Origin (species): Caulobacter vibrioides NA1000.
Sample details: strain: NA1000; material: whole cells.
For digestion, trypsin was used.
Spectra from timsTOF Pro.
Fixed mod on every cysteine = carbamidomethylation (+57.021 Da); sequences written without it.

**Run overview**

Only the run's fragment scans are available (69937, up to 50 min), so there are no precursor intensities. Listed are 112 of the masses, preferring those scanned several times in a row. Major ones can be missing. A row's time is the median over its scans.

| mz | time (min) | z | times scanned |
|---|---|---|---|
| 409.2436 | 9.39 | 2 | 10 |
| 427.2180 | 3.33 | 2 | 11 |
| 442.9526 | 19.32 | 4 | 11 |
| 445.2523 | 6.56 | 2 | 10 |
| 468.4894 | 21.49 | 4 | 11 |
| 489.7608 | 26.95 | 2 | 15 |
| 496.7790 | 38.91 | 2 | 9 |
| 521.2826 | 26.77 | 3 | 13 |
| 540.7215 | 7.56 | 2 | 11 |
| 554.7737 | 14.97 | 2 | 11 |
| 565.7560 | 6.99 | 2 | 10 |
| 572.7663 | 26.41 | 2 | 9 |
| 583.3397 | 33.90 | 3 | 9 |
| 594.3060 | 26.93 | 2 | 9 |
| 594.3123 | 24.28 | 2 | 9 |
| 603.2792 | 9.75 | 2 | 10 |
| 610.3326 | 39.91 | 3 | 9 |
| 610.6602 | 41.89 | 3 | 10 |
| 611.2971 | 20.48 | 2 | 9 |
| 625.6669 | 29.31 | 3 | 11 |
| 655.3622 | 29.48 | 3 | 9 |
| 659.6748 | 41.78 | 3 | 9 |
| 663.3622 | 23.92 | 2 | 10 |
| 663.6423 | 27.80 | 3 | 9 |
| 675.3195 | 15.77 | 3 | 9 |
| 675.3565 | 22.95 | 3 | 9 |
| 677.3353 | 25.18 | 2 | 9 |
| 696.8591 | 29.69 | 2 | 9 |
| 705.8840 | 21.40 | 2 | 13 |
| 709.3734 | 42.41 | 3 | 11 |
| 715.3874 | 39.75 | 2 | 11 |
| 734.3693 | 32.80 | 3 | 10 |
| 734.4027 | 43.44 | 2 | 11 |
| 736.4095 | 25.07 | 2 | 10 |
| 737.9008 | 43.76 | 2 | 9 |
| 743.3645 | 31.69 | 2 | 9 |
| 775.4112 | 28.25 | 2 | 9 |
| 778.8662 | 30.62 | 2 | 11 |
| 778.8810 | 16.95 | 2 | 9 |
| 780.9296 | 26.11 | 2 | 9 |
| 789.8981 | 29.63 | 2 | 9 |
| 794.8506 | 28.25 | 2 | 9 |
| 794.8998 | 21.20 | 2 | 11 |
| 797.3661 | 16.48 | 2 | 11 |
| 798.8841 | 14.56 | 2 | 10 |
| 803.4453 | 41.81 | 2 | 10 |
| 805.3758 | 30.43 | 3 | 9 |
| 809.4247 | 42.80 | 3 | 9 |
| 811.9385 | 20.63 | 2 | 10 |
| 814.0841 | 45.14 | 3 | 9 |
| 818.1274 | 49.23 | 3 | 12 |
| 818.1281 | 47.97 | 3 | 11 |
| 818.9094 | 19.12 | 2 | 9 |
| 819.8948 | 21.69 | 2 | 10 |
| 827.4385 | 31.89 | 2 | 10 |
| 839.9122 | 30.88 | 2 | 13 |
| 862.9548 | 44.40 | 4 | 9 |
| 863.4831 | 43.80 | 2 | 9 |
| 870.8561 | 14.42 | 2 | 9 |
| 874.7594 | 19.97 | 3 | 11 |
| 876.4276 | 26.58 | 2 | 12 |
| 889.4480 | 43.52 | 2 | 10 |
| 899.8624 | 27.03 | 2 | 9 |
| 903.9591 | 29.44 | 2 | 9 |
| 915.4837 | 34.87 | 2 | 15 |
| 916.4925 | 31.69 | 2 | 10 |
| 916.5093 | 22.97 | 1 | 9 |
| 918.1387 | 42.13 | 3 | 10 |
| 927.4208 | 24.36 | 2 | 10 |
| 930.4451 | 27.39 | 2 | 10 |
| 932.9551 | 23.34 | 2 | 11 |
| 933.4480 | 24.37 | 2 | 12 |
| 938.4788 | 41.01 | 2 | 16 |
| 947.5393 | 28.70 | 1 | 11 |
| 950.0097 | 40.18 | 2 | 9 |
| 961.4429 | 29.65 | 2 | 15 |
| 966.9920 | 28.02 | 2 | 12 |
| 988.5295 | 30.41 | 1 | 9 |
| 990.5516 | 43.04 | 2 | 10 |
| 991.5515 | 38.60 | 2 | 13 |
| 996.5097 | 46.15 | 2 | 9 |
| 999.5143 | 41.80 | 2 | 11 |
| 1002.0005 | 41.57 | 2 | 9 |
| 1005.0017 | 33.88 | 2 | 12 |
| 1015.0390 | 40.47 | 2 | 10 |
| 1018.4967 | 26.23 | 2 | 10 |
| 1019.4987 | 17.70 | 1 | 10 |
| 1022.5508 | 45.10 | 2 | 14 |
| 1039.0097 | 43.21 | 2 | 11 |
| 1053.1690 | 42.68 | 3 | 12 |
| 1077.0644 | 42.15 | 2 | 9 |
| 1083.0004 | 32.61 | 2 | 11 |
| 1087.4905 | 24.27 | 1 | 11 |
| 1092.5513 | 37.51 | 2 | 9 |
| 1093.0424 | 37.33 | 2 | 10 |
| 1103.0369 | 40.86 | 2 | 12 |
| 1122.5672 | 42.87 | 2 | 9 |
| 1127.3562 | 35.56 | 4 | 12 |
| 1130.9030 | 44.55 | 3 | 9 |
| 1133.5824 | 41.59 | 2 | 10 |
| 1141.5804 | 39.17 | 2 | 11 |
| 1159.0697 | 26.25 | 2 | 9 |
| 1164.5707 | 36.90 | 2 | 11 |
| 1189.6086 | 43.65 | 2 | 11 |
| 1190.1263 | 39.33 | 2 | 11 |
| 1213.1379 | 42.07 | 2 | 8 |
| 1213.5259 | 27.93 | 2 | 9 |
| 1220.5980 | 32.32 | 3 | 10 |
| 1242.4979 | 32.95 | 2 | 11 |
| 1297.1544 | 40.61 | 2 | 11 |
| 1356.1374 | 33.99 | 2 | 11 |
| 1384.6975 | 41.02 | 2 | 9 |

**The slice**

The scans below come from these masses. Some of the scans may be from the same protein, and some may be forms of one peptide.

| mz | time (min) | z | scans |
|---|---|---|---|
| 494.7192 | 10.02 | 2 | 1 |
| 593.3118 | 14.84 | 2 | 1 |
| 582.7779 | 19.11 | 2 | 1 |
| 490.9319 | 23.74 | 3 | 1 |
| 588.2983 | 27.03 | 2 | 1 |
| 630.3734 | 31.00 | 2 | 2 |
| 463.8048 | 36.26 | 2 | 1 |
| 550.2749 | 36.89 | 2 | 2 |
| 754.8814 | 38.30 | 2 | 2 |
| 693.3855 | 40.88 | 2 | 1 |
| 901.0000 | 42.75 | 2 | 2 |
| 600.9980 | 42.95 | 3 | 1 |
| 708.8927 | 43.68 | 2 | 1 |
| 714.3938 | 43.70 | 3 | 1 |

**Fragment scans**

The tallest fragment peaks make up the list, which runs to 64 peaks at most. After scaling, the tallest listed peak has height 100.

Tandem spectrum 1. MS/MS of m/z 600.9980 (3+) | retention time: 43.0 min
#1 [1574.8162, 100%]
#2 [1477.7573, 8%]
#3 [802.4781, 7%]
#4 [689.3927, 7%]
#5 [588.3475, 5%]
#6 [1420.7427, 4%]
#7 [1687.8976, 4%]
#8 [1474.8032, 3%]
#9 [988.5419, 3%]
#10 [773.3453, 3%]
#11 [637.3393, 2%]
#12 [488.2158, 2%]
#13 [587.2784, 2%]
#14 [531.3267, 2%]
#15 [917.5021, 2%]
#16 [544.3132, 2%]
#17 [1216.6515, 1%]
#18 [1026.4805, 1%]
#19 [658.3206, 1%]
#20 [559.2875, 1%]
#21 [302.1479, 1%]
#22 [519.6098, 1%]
Suggested sequence: LLPGFGEVADLTGLKDR
Probability: 0.99
Source protein: 5-methylcytosine-specific restriction enzyme MRR (CCNA_00658, A0A0H3C4A5)
Marked peaks:
y4	531.33
y5	588.35
y6	689.39
y7	802.48
y8	917.50
y9	988.54
y10²⁺	544.31
y11	1216.65
y12²⁺	637.34
y13	1420.74
y14	1477.76
y15	1574.82
y16	1687.90
int PGF	302.15
int PGFGE	488.22
int PGFGEV	587.28

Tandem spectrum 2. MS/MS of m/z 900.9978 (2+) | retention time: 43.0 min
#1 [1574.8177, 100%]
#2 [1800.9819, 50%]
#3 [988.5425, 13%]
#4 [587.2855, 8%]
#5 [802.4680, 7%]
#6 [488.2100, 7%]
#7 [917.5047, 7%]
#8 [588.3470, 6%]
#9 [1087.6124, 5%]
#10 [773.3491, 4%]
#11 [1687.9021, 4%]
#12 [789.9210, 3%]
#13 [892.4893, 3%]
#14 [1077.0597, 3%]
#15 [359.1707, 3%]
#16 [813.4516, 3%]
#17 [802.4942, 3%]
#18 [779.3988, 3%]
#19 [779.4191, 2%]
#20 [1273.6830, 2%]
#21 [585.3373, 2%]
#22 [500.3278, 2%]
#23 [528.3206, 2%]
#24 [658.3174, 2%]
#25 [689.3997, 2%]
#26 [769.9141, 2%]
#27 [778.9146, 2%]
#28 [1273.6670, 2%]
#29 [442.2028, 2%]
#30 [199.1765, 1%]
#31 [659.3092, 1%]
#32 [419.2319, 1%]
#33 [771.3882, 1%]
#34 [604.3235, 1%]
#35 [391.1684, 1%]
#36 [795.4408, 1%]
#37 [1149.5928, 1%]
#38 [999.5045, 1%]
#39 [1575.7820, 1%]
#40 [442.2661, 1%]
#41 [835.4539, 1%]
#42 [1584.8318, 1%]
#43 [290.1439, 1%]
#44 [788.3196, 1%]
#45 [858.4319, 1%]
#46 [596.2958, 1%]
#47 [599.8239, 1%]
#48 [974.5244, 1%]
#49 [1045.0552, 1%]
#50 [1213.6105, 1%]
Same neutral mass as scan 1, at another charge and at about the same time. The peaks in common include scan 1's y5, y6, y7, y8, y9, y15 and y16.
Suggested sequence: LLPGFGEVADLTGLKDR
Probability: 0.99
Source protein: 5-methylcytosine-specific restriction enzyme MRR (CCNA_00658, A0A0H3C4A5)
Marked peaks:
y2	290.14
y5	588.35
y6	689.40
y7	802.47
y8	917.50
y9	988.54
y10	1087.61
y12	1273.67
y15	1574.82
y16	1687.90
b5	528.32
b6	585.34
b8	813.45
b10	999.50
y11-H2O²⁺	599.82
y15-H2O²⁺	778.91
y15-NH3²⁺	779.40
y16-H2O²⁺	835.45
b8-H2O	795.44
a2	199.18
parent-NH3²⁺	892.49
parent	1800.98
int PGFG	359.17
int PGFGEV	587.29
y15-H2O²⁺ isotope	779.42

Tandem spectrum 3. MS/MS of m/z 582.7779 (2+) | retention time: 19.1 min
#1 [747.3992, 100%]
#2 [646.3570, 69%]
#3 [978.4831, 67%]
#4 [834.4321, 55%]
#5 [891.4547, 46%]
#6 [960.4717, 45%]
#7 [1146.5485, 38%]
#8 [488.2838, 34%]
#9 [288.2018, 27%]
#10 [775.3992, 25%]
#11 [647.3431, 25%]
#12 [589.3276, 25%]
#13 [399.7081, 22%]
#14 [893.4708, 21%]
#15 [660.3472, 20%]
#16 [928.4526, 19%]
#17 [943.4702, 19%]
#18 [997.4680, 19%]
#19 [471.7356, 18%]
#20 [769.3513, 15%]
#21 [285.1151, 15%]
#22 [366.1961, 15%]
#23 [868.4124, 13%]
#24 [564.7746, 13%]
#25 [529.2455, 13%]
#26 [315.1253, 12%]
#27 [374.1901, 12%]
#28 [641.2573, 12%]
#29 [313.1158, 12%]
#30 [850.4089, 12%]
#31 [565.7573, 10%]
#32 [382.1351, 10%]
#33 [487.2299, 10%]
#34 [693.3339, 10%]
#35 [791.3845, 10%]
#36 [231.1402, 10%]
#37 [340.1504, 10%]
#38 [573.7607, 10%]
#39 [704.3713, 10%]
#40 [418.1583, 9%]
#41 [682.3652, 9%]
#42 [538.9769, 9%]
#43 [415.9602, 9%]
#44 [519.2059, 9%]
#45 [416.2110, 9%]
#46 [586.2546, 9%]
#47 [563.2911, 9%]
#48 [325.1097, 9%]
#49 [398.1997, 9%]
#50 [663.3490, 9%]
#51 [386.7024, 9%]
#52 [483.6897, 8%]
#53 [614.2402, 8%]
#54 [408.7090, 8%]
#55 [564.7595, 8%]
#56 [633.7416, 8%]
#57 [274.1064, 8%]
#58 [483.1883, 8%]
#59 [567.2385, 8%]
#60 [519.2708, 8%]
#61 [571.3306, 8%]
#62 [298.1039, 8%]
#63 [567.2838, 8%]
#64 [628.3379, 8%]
Suggested sequence: none found

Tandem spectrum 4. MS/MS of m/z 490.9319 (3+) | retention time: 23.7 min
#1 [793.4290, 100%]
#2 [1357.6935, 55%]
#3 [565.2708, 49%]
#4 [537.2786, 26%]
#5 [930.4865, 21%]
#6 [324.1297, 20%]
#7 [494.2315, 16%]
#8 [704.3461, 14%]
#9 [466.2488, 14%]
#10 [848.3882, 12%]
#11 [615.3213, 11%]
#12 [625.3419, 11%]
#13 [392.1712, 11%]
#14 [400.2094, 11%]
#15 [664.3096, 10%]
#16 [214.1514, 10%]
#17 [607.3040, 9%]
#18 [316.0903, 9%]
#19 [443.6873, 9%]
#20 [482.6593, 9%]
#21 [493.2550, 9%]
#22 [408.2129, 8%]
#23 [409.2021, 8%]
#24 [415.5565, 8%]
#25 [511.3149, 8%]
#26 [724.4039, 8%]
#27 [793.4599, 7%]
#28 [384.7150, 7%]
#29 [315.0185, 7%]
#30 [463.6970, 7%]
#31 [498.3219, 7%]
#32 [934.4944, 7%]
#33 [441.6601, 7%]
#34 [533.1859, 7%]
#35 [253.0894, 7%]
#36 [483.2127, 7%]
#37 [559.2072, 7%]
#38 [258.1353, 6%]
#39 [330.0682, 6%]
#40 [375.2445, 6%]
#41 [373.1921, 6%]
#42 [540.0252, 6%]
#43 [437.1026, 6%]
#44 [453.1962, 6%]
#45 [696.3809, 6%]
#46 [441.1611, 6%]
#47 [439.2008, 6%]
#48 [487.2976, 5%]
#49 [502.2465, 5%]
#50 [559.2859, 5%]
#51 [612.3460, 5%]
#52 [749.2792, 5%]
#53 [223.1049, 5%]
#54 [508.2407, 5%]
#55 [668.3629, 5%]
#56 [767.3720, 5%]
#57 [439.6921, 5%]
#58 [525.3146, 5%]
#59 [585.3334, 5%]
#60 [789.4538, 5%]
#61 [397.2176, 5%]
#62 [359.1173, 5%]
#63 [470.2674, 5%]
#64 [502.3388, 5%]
Suggested sequence: no confident match

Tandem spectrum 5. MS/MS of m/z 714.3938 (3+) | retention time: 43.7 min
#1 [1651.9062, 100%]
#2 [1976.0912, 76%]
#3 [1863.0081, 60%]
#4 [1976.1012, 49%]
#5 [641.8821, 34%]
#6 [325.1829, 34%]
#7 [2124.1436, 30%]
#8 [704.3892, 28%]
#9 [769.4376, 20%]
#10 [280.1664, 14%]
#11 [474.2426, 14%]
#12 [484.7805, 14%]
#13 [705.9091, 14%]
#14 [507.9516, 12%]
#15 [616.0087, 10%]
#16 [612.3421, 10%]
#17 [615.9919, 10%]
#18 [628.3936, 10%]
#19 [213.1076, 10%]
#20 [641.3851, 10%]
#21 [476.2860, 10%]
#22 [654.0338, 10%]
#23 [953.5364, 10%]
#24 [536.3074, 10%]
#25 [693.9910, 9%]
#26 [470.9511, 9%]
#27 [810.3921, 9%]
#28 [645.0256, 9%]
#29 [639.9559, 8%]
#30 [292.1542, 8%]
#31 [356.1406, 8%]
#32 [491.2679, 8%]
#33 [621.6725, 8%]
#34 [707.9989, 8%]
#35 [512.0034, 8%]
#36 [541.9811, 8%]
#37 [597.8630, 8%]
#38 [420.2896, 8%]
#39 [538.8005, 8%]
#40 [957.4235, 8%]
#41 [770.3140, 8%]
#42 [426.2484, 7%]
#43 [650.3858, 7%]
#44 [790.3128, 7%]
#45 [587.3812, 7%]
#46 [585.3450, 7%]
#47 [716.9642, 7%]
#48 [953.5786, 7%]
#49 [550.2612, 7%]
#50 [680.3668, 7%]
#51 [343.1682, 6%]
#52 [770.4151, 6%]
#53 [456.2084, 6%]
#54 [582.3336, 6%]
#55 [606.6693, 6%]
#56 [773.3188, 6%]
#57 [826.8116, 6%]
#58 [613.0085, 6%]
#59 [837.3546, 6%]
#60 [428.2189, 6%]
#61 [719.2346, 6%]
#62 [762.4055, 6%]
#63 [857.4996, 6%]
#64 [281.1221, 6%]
Suggested sequence: VRLDKEVQSLIQQNPNLF
Probability: 0.90
Source protein: YnbE-like lipoprotein (CCNA_03666, A0A0H3CDP7)
Marked peaks:
b8²⁺	484.78
b11²⁺	641.39
b13²⁺	769.44
b14	1651.91
b16	1863.01
b17	1976.09

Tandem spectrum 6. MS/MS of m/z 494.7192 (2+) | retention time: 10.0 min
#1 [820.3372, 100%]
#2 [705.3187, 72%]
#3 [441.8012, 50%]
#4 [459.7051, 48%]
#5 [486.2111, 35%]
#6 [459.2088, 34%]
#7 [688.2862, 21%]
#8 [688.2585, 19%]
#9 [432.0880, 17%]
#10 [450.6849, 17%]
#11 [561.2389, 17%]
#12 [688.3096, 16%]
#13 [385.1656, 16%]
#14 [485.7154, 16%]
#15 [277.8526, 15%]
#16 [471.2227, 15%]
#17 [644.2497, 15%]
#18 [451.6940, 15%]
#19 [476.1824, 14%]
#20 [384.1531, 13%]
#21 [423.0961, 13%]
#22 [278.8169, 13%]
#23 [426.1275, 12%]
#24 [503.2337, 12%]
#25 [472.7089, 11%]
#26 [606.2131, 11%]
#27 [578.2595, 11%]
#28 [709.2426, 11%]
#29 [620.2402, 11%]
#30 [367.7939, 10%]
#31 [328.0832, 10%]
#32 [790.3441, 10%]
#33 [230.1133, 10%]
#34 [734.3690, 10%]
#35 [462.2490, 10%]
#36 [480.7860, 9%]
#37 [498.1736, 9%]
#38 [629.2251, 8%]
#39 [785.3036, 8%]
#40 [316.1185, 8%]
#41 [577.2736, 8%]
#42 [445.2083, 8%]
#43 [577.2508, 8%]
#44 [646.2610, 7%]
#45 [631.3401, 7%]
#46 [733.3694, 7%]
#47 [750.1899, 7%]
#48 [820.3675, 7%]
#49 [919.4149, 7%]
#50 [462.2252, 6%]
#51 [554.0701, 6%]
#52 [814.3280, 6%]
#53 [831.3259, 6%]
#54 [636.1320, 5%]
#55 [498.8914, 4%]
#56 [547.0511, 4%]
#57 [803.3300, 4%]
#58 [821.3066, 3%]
Suggested sequence: APDQDDTAR
Probability: 0.99
Source protein: MA superfamily peptidase (CCNA_01121, A0A0H3C5N3)
Marked peaks:
y4	462.23
y5	577.25
y6	705.32
y7	820.34
y8²⁺	459.21
b8	814.33
y4-NH3	445.21
y6-NH3	688.29
y7-NH3	803.33
y8-NH3²⁺	450.68
parent-H2O²⁺	485.72
parent-NH3²⁺	486.21

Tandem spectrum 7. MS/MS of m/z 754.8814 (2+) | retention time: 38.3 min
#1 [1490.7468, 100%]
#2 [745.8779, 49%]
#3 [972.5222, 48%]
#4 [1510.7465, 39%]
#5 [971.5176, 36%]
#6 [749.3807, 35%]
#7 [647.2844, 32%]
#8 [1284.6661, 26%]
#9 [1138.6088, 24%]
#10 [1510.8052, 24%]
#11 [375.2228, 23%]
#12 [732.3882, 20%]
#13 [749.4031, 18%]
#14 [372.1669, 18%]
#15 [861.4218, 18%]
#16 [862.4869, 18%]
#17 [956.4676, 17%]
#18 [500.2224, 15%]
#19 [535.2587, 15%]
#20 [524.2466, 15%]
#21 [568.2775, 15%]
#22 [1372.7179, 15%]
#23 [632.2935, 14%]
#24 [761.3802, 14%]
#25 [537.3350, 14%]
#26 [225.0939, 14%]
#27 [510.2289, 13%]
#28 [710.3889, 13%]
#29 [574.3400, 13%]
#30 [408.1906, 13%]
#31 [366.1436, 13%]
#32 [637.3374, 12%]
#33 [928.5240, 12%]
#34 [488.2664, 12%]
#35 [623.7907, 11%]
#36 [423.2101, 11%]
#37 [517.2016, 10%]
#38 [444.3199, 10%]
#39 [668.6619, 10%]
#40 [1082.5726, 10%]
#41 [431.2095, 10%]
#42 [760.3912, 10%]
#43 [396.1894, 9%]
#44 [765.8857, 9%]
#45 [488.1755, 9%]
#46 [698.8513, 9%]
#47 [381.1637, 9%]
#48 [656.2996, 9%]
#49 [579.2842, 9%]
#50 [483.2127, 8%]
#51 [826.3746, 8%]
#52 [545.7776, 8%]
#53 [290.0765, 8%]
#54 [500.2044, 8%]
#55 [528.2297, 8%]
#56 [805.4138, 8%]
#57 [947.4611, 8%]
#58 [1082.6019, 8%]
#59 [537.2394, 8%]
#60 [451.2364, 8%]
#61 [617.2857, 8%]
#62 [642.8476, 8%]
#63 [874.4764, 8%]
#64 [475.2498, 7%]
Suggested sequence: HSFGAFLTICEVK
Probability: 0.99
Source protein: 5-methylcytosine-specific restriction enzyme MRR (CCNA_00658, A0A0H3C4A5)
Marked peaks:
y3	375.22
y4	535.26
y6	749.38
y7	862.49
y11	1284.67
y11²⁺	642.85
b2	225.09
b3	372.17
b5	500.22
b6	647.28
b7	760.39
b8	861.42
b8²⁺	431.21
b11²⁺	632.29
parent-H2O²⁺	745.88

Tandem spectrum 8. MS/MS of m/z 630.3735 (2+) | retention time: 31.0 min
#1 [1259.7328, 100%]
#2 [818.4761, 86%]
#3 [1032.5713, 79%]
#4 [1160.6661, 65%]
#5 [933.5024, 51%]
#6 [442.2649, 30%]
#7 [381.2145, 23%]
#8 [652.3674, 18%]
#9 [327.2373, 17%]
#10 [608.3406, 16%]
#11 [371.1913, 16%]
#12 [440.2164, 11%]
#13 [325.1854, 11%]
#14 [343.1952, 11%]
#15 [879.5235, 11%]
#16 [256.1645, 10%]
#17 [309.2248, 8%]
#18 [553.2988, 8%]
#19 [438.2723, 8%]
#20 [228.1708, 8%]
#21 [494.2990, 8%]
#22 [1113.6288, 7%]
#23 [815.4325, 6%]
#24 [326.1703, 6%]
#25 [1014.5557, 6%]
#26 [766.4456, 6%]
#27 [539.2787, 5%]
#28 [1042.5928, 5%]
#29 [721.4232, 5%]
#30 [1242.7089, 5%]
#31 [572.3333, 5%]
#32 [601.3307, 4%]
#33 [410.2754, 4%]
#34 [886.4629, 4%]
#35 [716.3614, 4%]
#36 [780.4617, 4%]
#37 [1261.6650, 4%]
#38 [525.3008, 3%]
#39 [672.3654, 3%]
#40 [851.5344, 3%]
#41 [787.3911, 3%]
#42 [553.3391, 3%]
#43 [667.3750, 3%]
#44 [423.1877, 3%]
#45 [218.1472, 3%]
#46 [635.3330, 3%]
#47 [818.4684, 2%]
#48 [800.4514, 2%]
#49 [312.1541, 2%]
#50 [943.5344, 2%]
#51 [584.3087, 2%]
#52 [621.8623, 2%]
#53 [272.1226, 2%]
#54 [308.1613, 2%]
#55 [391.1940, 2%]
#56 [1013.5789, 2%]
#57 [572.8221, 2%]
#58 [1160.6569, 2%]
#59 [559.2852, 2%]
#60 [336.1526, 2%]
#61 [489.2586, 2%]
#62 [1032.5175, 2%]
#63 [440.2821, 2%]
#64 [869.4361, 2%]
Suggested sequence: VKVDPINIYAK
Probability: 0.99
Source protein: YnbE-like lipoprotein (CCNA_03666, A0A0H3CDP7)
Marked peaks:
y2	218.15
y3	381.21
y4	494.30
y5	608.34
y6	721.42
y7	818.48
y8	933.50
y9	1032.57
y10	1160.67
b2	228.17
b3	327.24
b4	442.26
b7	766.45
b8	879.52
b9	1042.59
b10	1113.63
y9-H2O	1014.56
b3-H2O	309.22
a8	851.53
parent-NH3²⁺	621.86
parent	1259.73
int VDP	312.15
int PIN	325.19
int DPI	326.17
int KVD	343.20
int NIY	391.19
int PINI	438.27
int DPIN	440.22
int PINIY	601.33

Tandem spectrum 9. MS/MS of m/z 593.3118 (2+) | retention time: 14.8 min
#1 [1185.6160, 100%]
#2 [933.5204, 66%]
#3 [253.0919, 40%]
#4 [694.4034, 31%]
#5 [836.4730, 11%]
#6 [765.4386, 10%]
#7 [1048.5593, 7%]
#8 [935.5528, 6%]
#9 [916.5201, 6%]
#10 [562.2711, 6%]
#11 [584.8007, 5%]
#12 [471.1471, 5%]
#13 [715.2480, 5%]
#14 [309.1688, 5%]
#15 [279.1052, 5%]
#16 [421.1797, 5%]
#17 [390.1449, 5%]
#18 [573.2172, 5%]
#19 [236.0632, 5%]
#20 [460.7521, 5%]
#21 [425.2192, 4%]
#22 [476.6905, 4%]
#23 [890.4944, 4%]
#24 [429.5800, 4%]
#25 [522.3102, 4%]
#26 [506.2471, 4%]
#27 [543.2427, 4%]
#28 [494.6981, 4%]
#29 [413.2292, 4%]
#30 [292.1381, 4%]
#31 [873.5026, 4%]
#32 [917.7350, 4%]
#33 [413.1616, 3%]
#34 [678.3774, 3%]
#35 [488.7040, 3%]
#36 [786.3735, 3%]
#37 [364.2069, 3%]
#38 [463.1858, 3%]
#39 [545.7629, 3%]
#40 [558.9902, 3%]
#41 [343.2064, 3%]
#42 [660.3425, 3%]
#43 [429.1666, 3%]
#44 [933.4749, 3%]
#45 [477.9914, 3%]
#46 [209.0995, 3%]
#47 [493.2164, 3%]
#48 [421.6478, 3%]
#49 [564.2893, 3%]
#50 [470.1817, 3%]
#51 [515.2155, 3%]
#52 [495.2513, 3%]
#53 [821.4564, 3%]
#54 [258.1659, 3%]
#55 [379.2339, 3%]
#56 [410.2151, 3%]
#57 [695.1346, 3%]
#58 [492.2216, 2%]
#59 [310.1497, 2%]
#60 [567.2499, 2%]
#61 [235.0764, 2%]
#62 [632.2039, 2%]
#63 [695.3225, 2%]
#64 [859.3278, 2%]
Suggested sequence: HDPAAPIAHTR
Probability: 0.99
Source protein: 5-methylcytosine-specific restriction enzyme MRR (CCNA_00658, A0A0H3C4A5)
Marked peaks:
y3	413.23
y6	694.40
y7	765.44
y8	836.47
y9	933.52
y10	1048.56
b2	253.09
b4	421.18
b5	492.22
b10²⁺	506.25
parent-NH3²⁺	584.80
parent	1185.62
int AHT-H2O	292.14
int AHT	310.15

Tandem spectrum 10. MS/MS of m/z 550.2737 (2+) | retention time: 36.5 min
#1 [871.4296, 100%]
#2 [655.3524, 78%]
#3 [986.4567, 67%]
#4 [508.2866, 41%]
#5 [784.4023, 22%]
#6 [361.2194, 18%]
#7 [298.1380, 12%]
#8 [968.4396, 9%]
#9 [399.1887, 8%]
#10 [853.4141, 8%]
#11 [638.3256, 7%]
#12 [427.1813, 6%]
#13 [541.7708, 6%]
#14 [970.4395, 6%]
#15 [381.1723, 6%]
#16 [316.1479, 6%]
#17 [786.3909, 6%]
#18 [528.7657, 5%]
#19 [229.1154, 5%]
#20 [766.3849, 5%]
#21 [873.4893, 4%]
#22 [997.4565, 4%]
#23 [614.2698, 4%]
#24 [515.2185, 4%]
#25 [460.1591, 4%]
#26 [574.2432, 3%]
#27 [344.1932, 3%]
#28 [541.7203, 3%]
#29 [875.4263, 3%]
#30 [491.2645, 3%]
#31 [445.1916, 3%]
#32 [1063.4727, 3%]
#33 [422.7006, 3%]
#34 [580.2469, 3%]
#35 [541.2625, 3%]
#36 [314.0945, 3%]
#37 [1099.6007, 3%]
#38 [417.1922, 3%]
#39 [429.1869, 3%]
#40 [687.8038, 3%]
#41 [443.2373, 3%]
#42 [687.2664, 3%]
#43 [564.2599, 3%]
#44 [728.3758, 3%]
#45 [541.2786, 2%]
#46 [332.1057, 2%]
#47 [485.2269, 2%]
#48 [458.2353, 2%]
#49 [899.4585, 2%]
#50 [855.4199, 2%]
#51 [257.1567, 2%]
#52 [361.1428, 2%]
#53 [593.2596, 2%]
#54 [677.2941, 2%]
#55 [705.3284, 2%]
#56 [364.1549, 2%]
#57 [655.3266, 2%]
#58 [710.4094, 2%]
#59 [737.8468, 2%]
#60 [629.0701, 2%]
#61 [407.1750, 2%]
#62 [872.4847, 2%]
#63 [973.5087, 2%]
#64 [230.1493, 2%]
Suggested sequence: IDSEFFSVR
Probability: 0.99
Source protein: 5-methylcytosine-specific restriction enzyme MRR (CCNA_00658, A0A0H3C4A5)
Marked peaks:
y3	361.22
y4	508.29
y5	655.35
y6	784.40
y7	871.43
y8	986.46
b2	229.12
b3	316.15
b4	445.19
y2-NH3	257.16
y3-NH3	344.19
y4-NH3	491.26
y5-NH3	638.33
y6-H2O	766.38
y7-H2O	853.41
y8-H2O	968.44
b3-H2O	298.14
b4-H2O	427.18
b5-H2O	574.24
parent-H2O²⁺	541.26
int DSE	332.11

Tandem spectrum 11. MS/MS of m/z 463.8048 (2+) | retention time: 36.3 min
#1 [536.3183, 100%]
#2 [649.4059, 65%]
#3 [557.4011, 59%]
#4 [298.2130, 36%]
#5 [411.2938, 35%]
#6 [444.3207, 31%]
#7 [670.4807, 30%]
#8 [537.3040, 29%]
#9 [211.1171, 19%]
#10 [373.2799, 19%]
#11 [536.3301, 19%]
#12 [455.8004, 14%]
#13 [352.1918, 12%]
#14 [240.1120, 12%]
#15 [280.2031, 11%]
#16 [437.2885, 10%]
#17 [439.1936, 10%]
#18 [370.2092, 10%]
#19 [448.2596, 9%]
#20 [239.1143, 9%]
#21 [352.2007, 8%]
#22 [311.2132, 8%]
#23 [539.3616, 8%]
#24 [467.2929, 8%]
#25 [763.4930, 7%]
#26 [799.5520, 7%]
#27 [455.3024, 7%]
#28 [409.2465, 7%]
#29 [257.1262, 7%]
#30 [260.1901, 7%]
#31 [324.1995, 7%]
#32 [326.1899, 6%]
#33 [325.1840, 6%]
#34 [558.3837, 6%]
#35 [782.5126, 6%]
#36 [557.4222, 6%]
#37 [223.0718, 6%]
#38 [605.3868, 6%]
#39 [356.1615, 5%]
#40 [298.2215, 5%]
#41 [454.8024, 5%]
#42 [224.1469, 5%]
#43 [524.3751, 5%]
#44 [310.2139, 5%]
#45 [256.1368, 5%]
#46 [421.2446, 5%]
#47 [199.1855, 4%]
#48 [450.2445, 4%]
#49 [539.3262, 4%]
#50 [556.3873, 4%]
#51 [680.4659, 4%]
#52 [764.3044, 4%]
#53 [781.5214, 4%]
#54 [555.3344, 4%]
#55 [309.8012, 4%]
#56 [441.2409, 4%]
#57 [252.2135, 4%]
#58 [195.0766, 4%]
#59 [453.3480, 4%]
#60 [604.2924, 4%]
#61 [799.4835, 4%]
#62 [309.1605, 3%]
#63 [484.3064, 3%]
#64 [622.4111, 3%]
Suggested sequence: QQIIALIK
Probability: 0.99
Source protein: 5-methylcytosine-specific restriction enzyme MRR (CCNA_00658, A0A0H3C4A5)
Marked peaks:
y3	373.28
y4	444.32
y5	557.40
y6	670.48
b2	257.13
b3	370.21
y7-NH3	781.52
b2-H2O	239.11
b3-H2O	352.20
b5-H2O	536.32
b5-NH3	537.30
b6-H2O	649.41
parent-H2O²⁺	454.80
int IIA	298.21
int IIAL	411.29

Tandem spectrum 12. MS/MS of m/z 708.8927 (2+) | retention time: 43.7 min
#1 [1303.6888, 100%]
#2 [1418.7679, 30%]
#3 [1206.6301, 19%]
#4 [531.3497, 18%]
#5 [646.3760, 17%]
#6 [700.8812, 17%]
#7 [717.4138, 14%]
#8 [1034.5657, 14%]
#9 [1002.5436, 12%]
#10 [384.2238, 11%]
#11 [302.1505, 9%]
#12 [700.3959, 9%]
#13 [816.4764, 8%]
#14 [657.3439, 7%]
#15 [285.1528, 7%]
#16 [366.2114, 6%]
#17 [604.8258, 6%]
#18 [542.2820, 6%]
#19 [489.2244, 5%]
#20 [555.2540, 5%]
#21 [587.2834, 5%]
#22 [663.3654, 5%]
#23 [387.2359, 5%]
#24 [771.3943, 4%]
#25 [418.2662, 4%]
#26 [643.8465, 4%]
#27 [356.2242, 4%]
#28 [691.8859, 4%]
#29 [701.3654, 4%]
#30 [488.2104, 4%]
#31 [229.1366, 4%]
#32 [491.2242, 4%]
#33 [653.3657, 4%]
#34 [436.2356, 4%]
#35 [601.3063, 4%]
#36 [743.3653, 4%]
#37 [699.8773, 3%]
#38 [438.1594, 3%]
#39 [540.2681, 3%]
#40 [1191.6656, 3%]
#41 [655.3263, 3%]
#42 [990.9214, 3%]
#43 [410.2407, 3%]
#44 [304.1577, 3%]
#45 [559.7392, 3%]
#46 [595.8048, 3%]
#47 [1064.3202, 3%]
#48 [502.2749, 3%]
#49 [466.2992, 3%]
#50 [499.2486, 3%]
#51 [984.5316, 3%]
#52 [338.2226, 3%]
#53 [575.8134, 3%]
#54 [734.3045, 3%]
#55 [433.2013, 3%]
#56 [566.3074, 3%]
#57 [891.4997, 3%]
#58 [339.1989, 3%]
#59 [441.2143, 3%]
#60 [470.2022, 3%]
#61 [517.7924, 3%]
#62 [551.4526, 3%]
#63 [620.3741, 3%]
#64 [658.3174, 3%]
Suggested sequence: LPGFGEVADLTGLK
Probability: 0.99
Source protein: 5-methylcytosine-specific restriction enzyme MRR (CCNA_00658, A0A0H3C4A5)
Marked peaks:
y4	418.27
y5	531.35
y6	646.38
y7	717.41
y8	816.48
y10	1002.54
y12	1206.63
y13	1303.69
b8	771.39
y10-H2O	984.53
y11-H2O²⁺	566.31
parent-H2O²⁺	699.88
int PGF	302.15
int PGFGE	488.21
int PGFGEV	587.28

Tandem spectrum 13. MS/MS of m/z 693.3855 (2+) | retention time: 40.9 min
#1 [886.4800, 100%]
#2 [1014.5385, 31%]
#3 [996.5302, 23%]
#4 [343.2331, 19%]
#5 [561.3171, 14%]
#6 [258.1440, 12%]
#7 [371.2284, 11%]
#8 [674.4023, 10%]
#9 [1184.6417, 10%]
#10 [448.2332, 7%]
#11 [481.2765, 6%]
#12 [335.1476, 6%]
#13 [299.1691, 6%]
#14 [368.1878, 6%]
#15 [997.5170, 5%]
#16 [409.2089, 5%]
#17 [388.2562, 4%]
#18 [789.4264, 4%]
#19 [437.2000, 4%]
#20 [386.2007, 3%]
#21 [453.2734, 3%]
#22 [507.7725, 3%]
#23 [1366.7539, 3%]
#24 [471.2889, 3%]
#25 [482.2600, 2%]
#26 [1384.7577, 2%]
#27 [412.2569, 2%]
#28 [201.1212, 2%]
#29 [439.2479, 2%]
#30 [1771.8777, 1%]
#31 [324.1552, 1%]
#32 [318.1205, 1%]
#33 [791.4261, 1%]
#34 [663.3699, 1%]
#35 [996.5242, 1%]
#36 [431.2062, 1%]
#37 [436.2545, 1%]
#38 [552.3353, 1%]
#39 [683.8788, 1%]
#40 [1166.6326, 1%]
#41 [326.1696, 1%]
Suggested sequence: none found
Several fragments fit a peptide of similar m/z: SIGIQPDILLCR (2+), giving b3 258.14, y2 335.15, b4 371.23, y3 448.23, y4 561.32, y5 674.40, y6 789.43, y7 886.48, y8 1014.54, y10 1184.64

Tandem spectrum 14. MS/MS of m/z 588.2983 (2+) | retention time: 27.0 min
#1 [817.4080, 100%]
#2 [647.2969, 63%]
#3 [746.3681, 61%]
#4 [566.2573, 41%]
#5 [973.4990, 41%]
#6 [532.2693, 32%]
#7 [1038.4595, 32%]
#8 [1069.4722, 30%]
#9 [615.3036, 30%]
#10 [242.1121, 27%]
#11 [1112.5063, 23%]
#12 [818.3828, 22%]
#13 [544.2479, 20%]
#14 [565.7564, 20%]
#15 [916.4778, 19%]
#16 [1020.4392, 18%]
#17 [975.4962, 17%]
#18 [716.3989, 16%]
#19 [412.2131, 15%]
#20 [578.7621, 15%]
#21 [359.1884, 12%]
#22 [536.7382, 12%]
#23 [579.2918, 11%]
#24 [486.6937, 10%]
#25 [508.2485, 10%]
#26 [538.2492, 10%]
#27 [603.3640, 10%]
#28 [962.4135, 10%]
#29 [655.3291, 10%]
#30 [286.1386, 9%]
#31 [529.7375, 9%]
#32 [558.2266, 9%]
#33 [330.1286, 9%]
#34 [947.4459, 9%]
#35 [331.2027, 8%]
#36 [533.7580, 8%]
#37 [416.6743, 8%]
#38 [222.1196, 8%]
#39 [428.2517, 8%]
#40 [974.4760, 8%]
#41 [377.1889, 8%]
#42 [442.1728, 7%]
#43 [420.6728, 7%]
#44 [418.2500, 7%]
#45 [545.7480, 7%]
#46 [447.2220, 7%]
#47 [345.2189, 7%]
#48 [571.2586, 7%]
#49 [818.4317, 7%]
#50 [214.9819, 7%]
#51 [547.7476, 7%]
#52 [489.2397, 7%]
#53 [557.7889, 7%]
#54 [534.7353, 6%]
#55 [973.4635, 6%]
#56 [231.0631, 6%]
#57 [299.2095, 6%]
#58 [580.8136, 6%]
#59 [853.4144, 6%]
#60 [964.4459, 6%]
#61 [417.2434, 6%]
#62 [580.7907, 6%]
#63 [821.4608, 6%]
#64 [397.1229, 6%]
Suggested sequence: TTGVAVDDLER
Probability: 0.99
Source protein: MA superfamily peptidase (CCNA_01121, A0A0H3C5N3)
Marked peaks:
y3	417.24
y4	532.27
y5	647.30
y6	746.37
y7	817.41
y8	916.48
y9	973.50
b4	359.19
b3-H2O	242.11
b5-H2O	412.21
parent-H2O²⁺	579.29
int AVD	286.14
int VDD	330.13

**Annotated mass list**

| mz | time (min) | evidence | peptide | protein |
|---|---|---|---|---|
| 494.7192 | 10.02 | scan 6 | APDQDDTAR | MA superfamily peptidase (A0A0H3C5N3) |
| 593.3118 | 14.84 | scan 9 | HDPAAPIAHTR | 5-methylcytosine-specific restriction enzyme MRR (A0A0H3C4A5) |
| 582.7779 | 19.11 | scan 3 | unassigned | - |
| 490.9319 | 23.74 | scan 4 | unassigned | - |
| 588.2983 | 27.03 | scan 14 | TTGVAVDDLER | MA superfamily peptidase (A0A0H3C5N3) |
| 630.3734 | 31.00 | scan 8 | VKVDPINIYAK | YnbE-like lipoprotein (A0A0H3CDP7) |
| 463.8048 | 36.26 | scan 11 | QQIIALIK | 5-methylcytosine-specific restriction enzyme MRR (A0A0H3C4A5) |
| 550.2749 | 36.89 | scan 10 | IDSEFFSVR | 5-methylcytosine-specific restriction enzyme MRR (A0A0H3C4A5) |
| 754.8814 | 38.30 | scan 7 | HSFGAFLTICEVK | 5-methylcytosine-specific restriction enzyme MRR (A0A0H3C4A5) |
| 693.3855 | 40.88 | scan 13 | unassigned | - |
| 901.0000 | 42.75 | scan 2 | LLPGFGEVADLTGLKDR | 5-methylcytosine-specific restriction enzyme MRR (A0A0H3C4A5) |
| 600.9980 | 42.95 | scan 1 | LLPGFGEVADLTGLKDR | 5-methylcytosine-specific restriction enzyme MRR (A0A0H3C4A5) |
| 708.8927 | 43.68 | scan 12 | LPGFGEVADLTGLK | 5-methylcytosine-specific restriction enzyme MRR (A0A0H3C4A5) |
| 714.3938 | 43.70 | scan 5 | VRLDKEVQSLIQQNPNLF | YnbE-like lipoprotein (A0A0H3CDP7) |

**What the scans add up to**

- Scans 1, 2, 7, 9, 10, 11 and 12: 6 peptides of 5-methylcytosine-specific restriction enzyme MRR (CCNA_00658, A0A0H3C4A5). These scans cover residues 25-41, 101-111, 131-143, 195-202 and 299-307 of its 347 residues.
- Scans 5 and 8: 2 peptides of YnbE-like lipoprotein (CCNA_03666, A0A0H3CDP7). These scans cover residues 27-37 and 44-61 of its 61 residues.
- Scans 6 and 14: 2 peptides of MA superfamily peptidase (CCNA_01121, A0A0H3C5N3). These scans cover residues 74-82 and 252-262 of its 504 residues.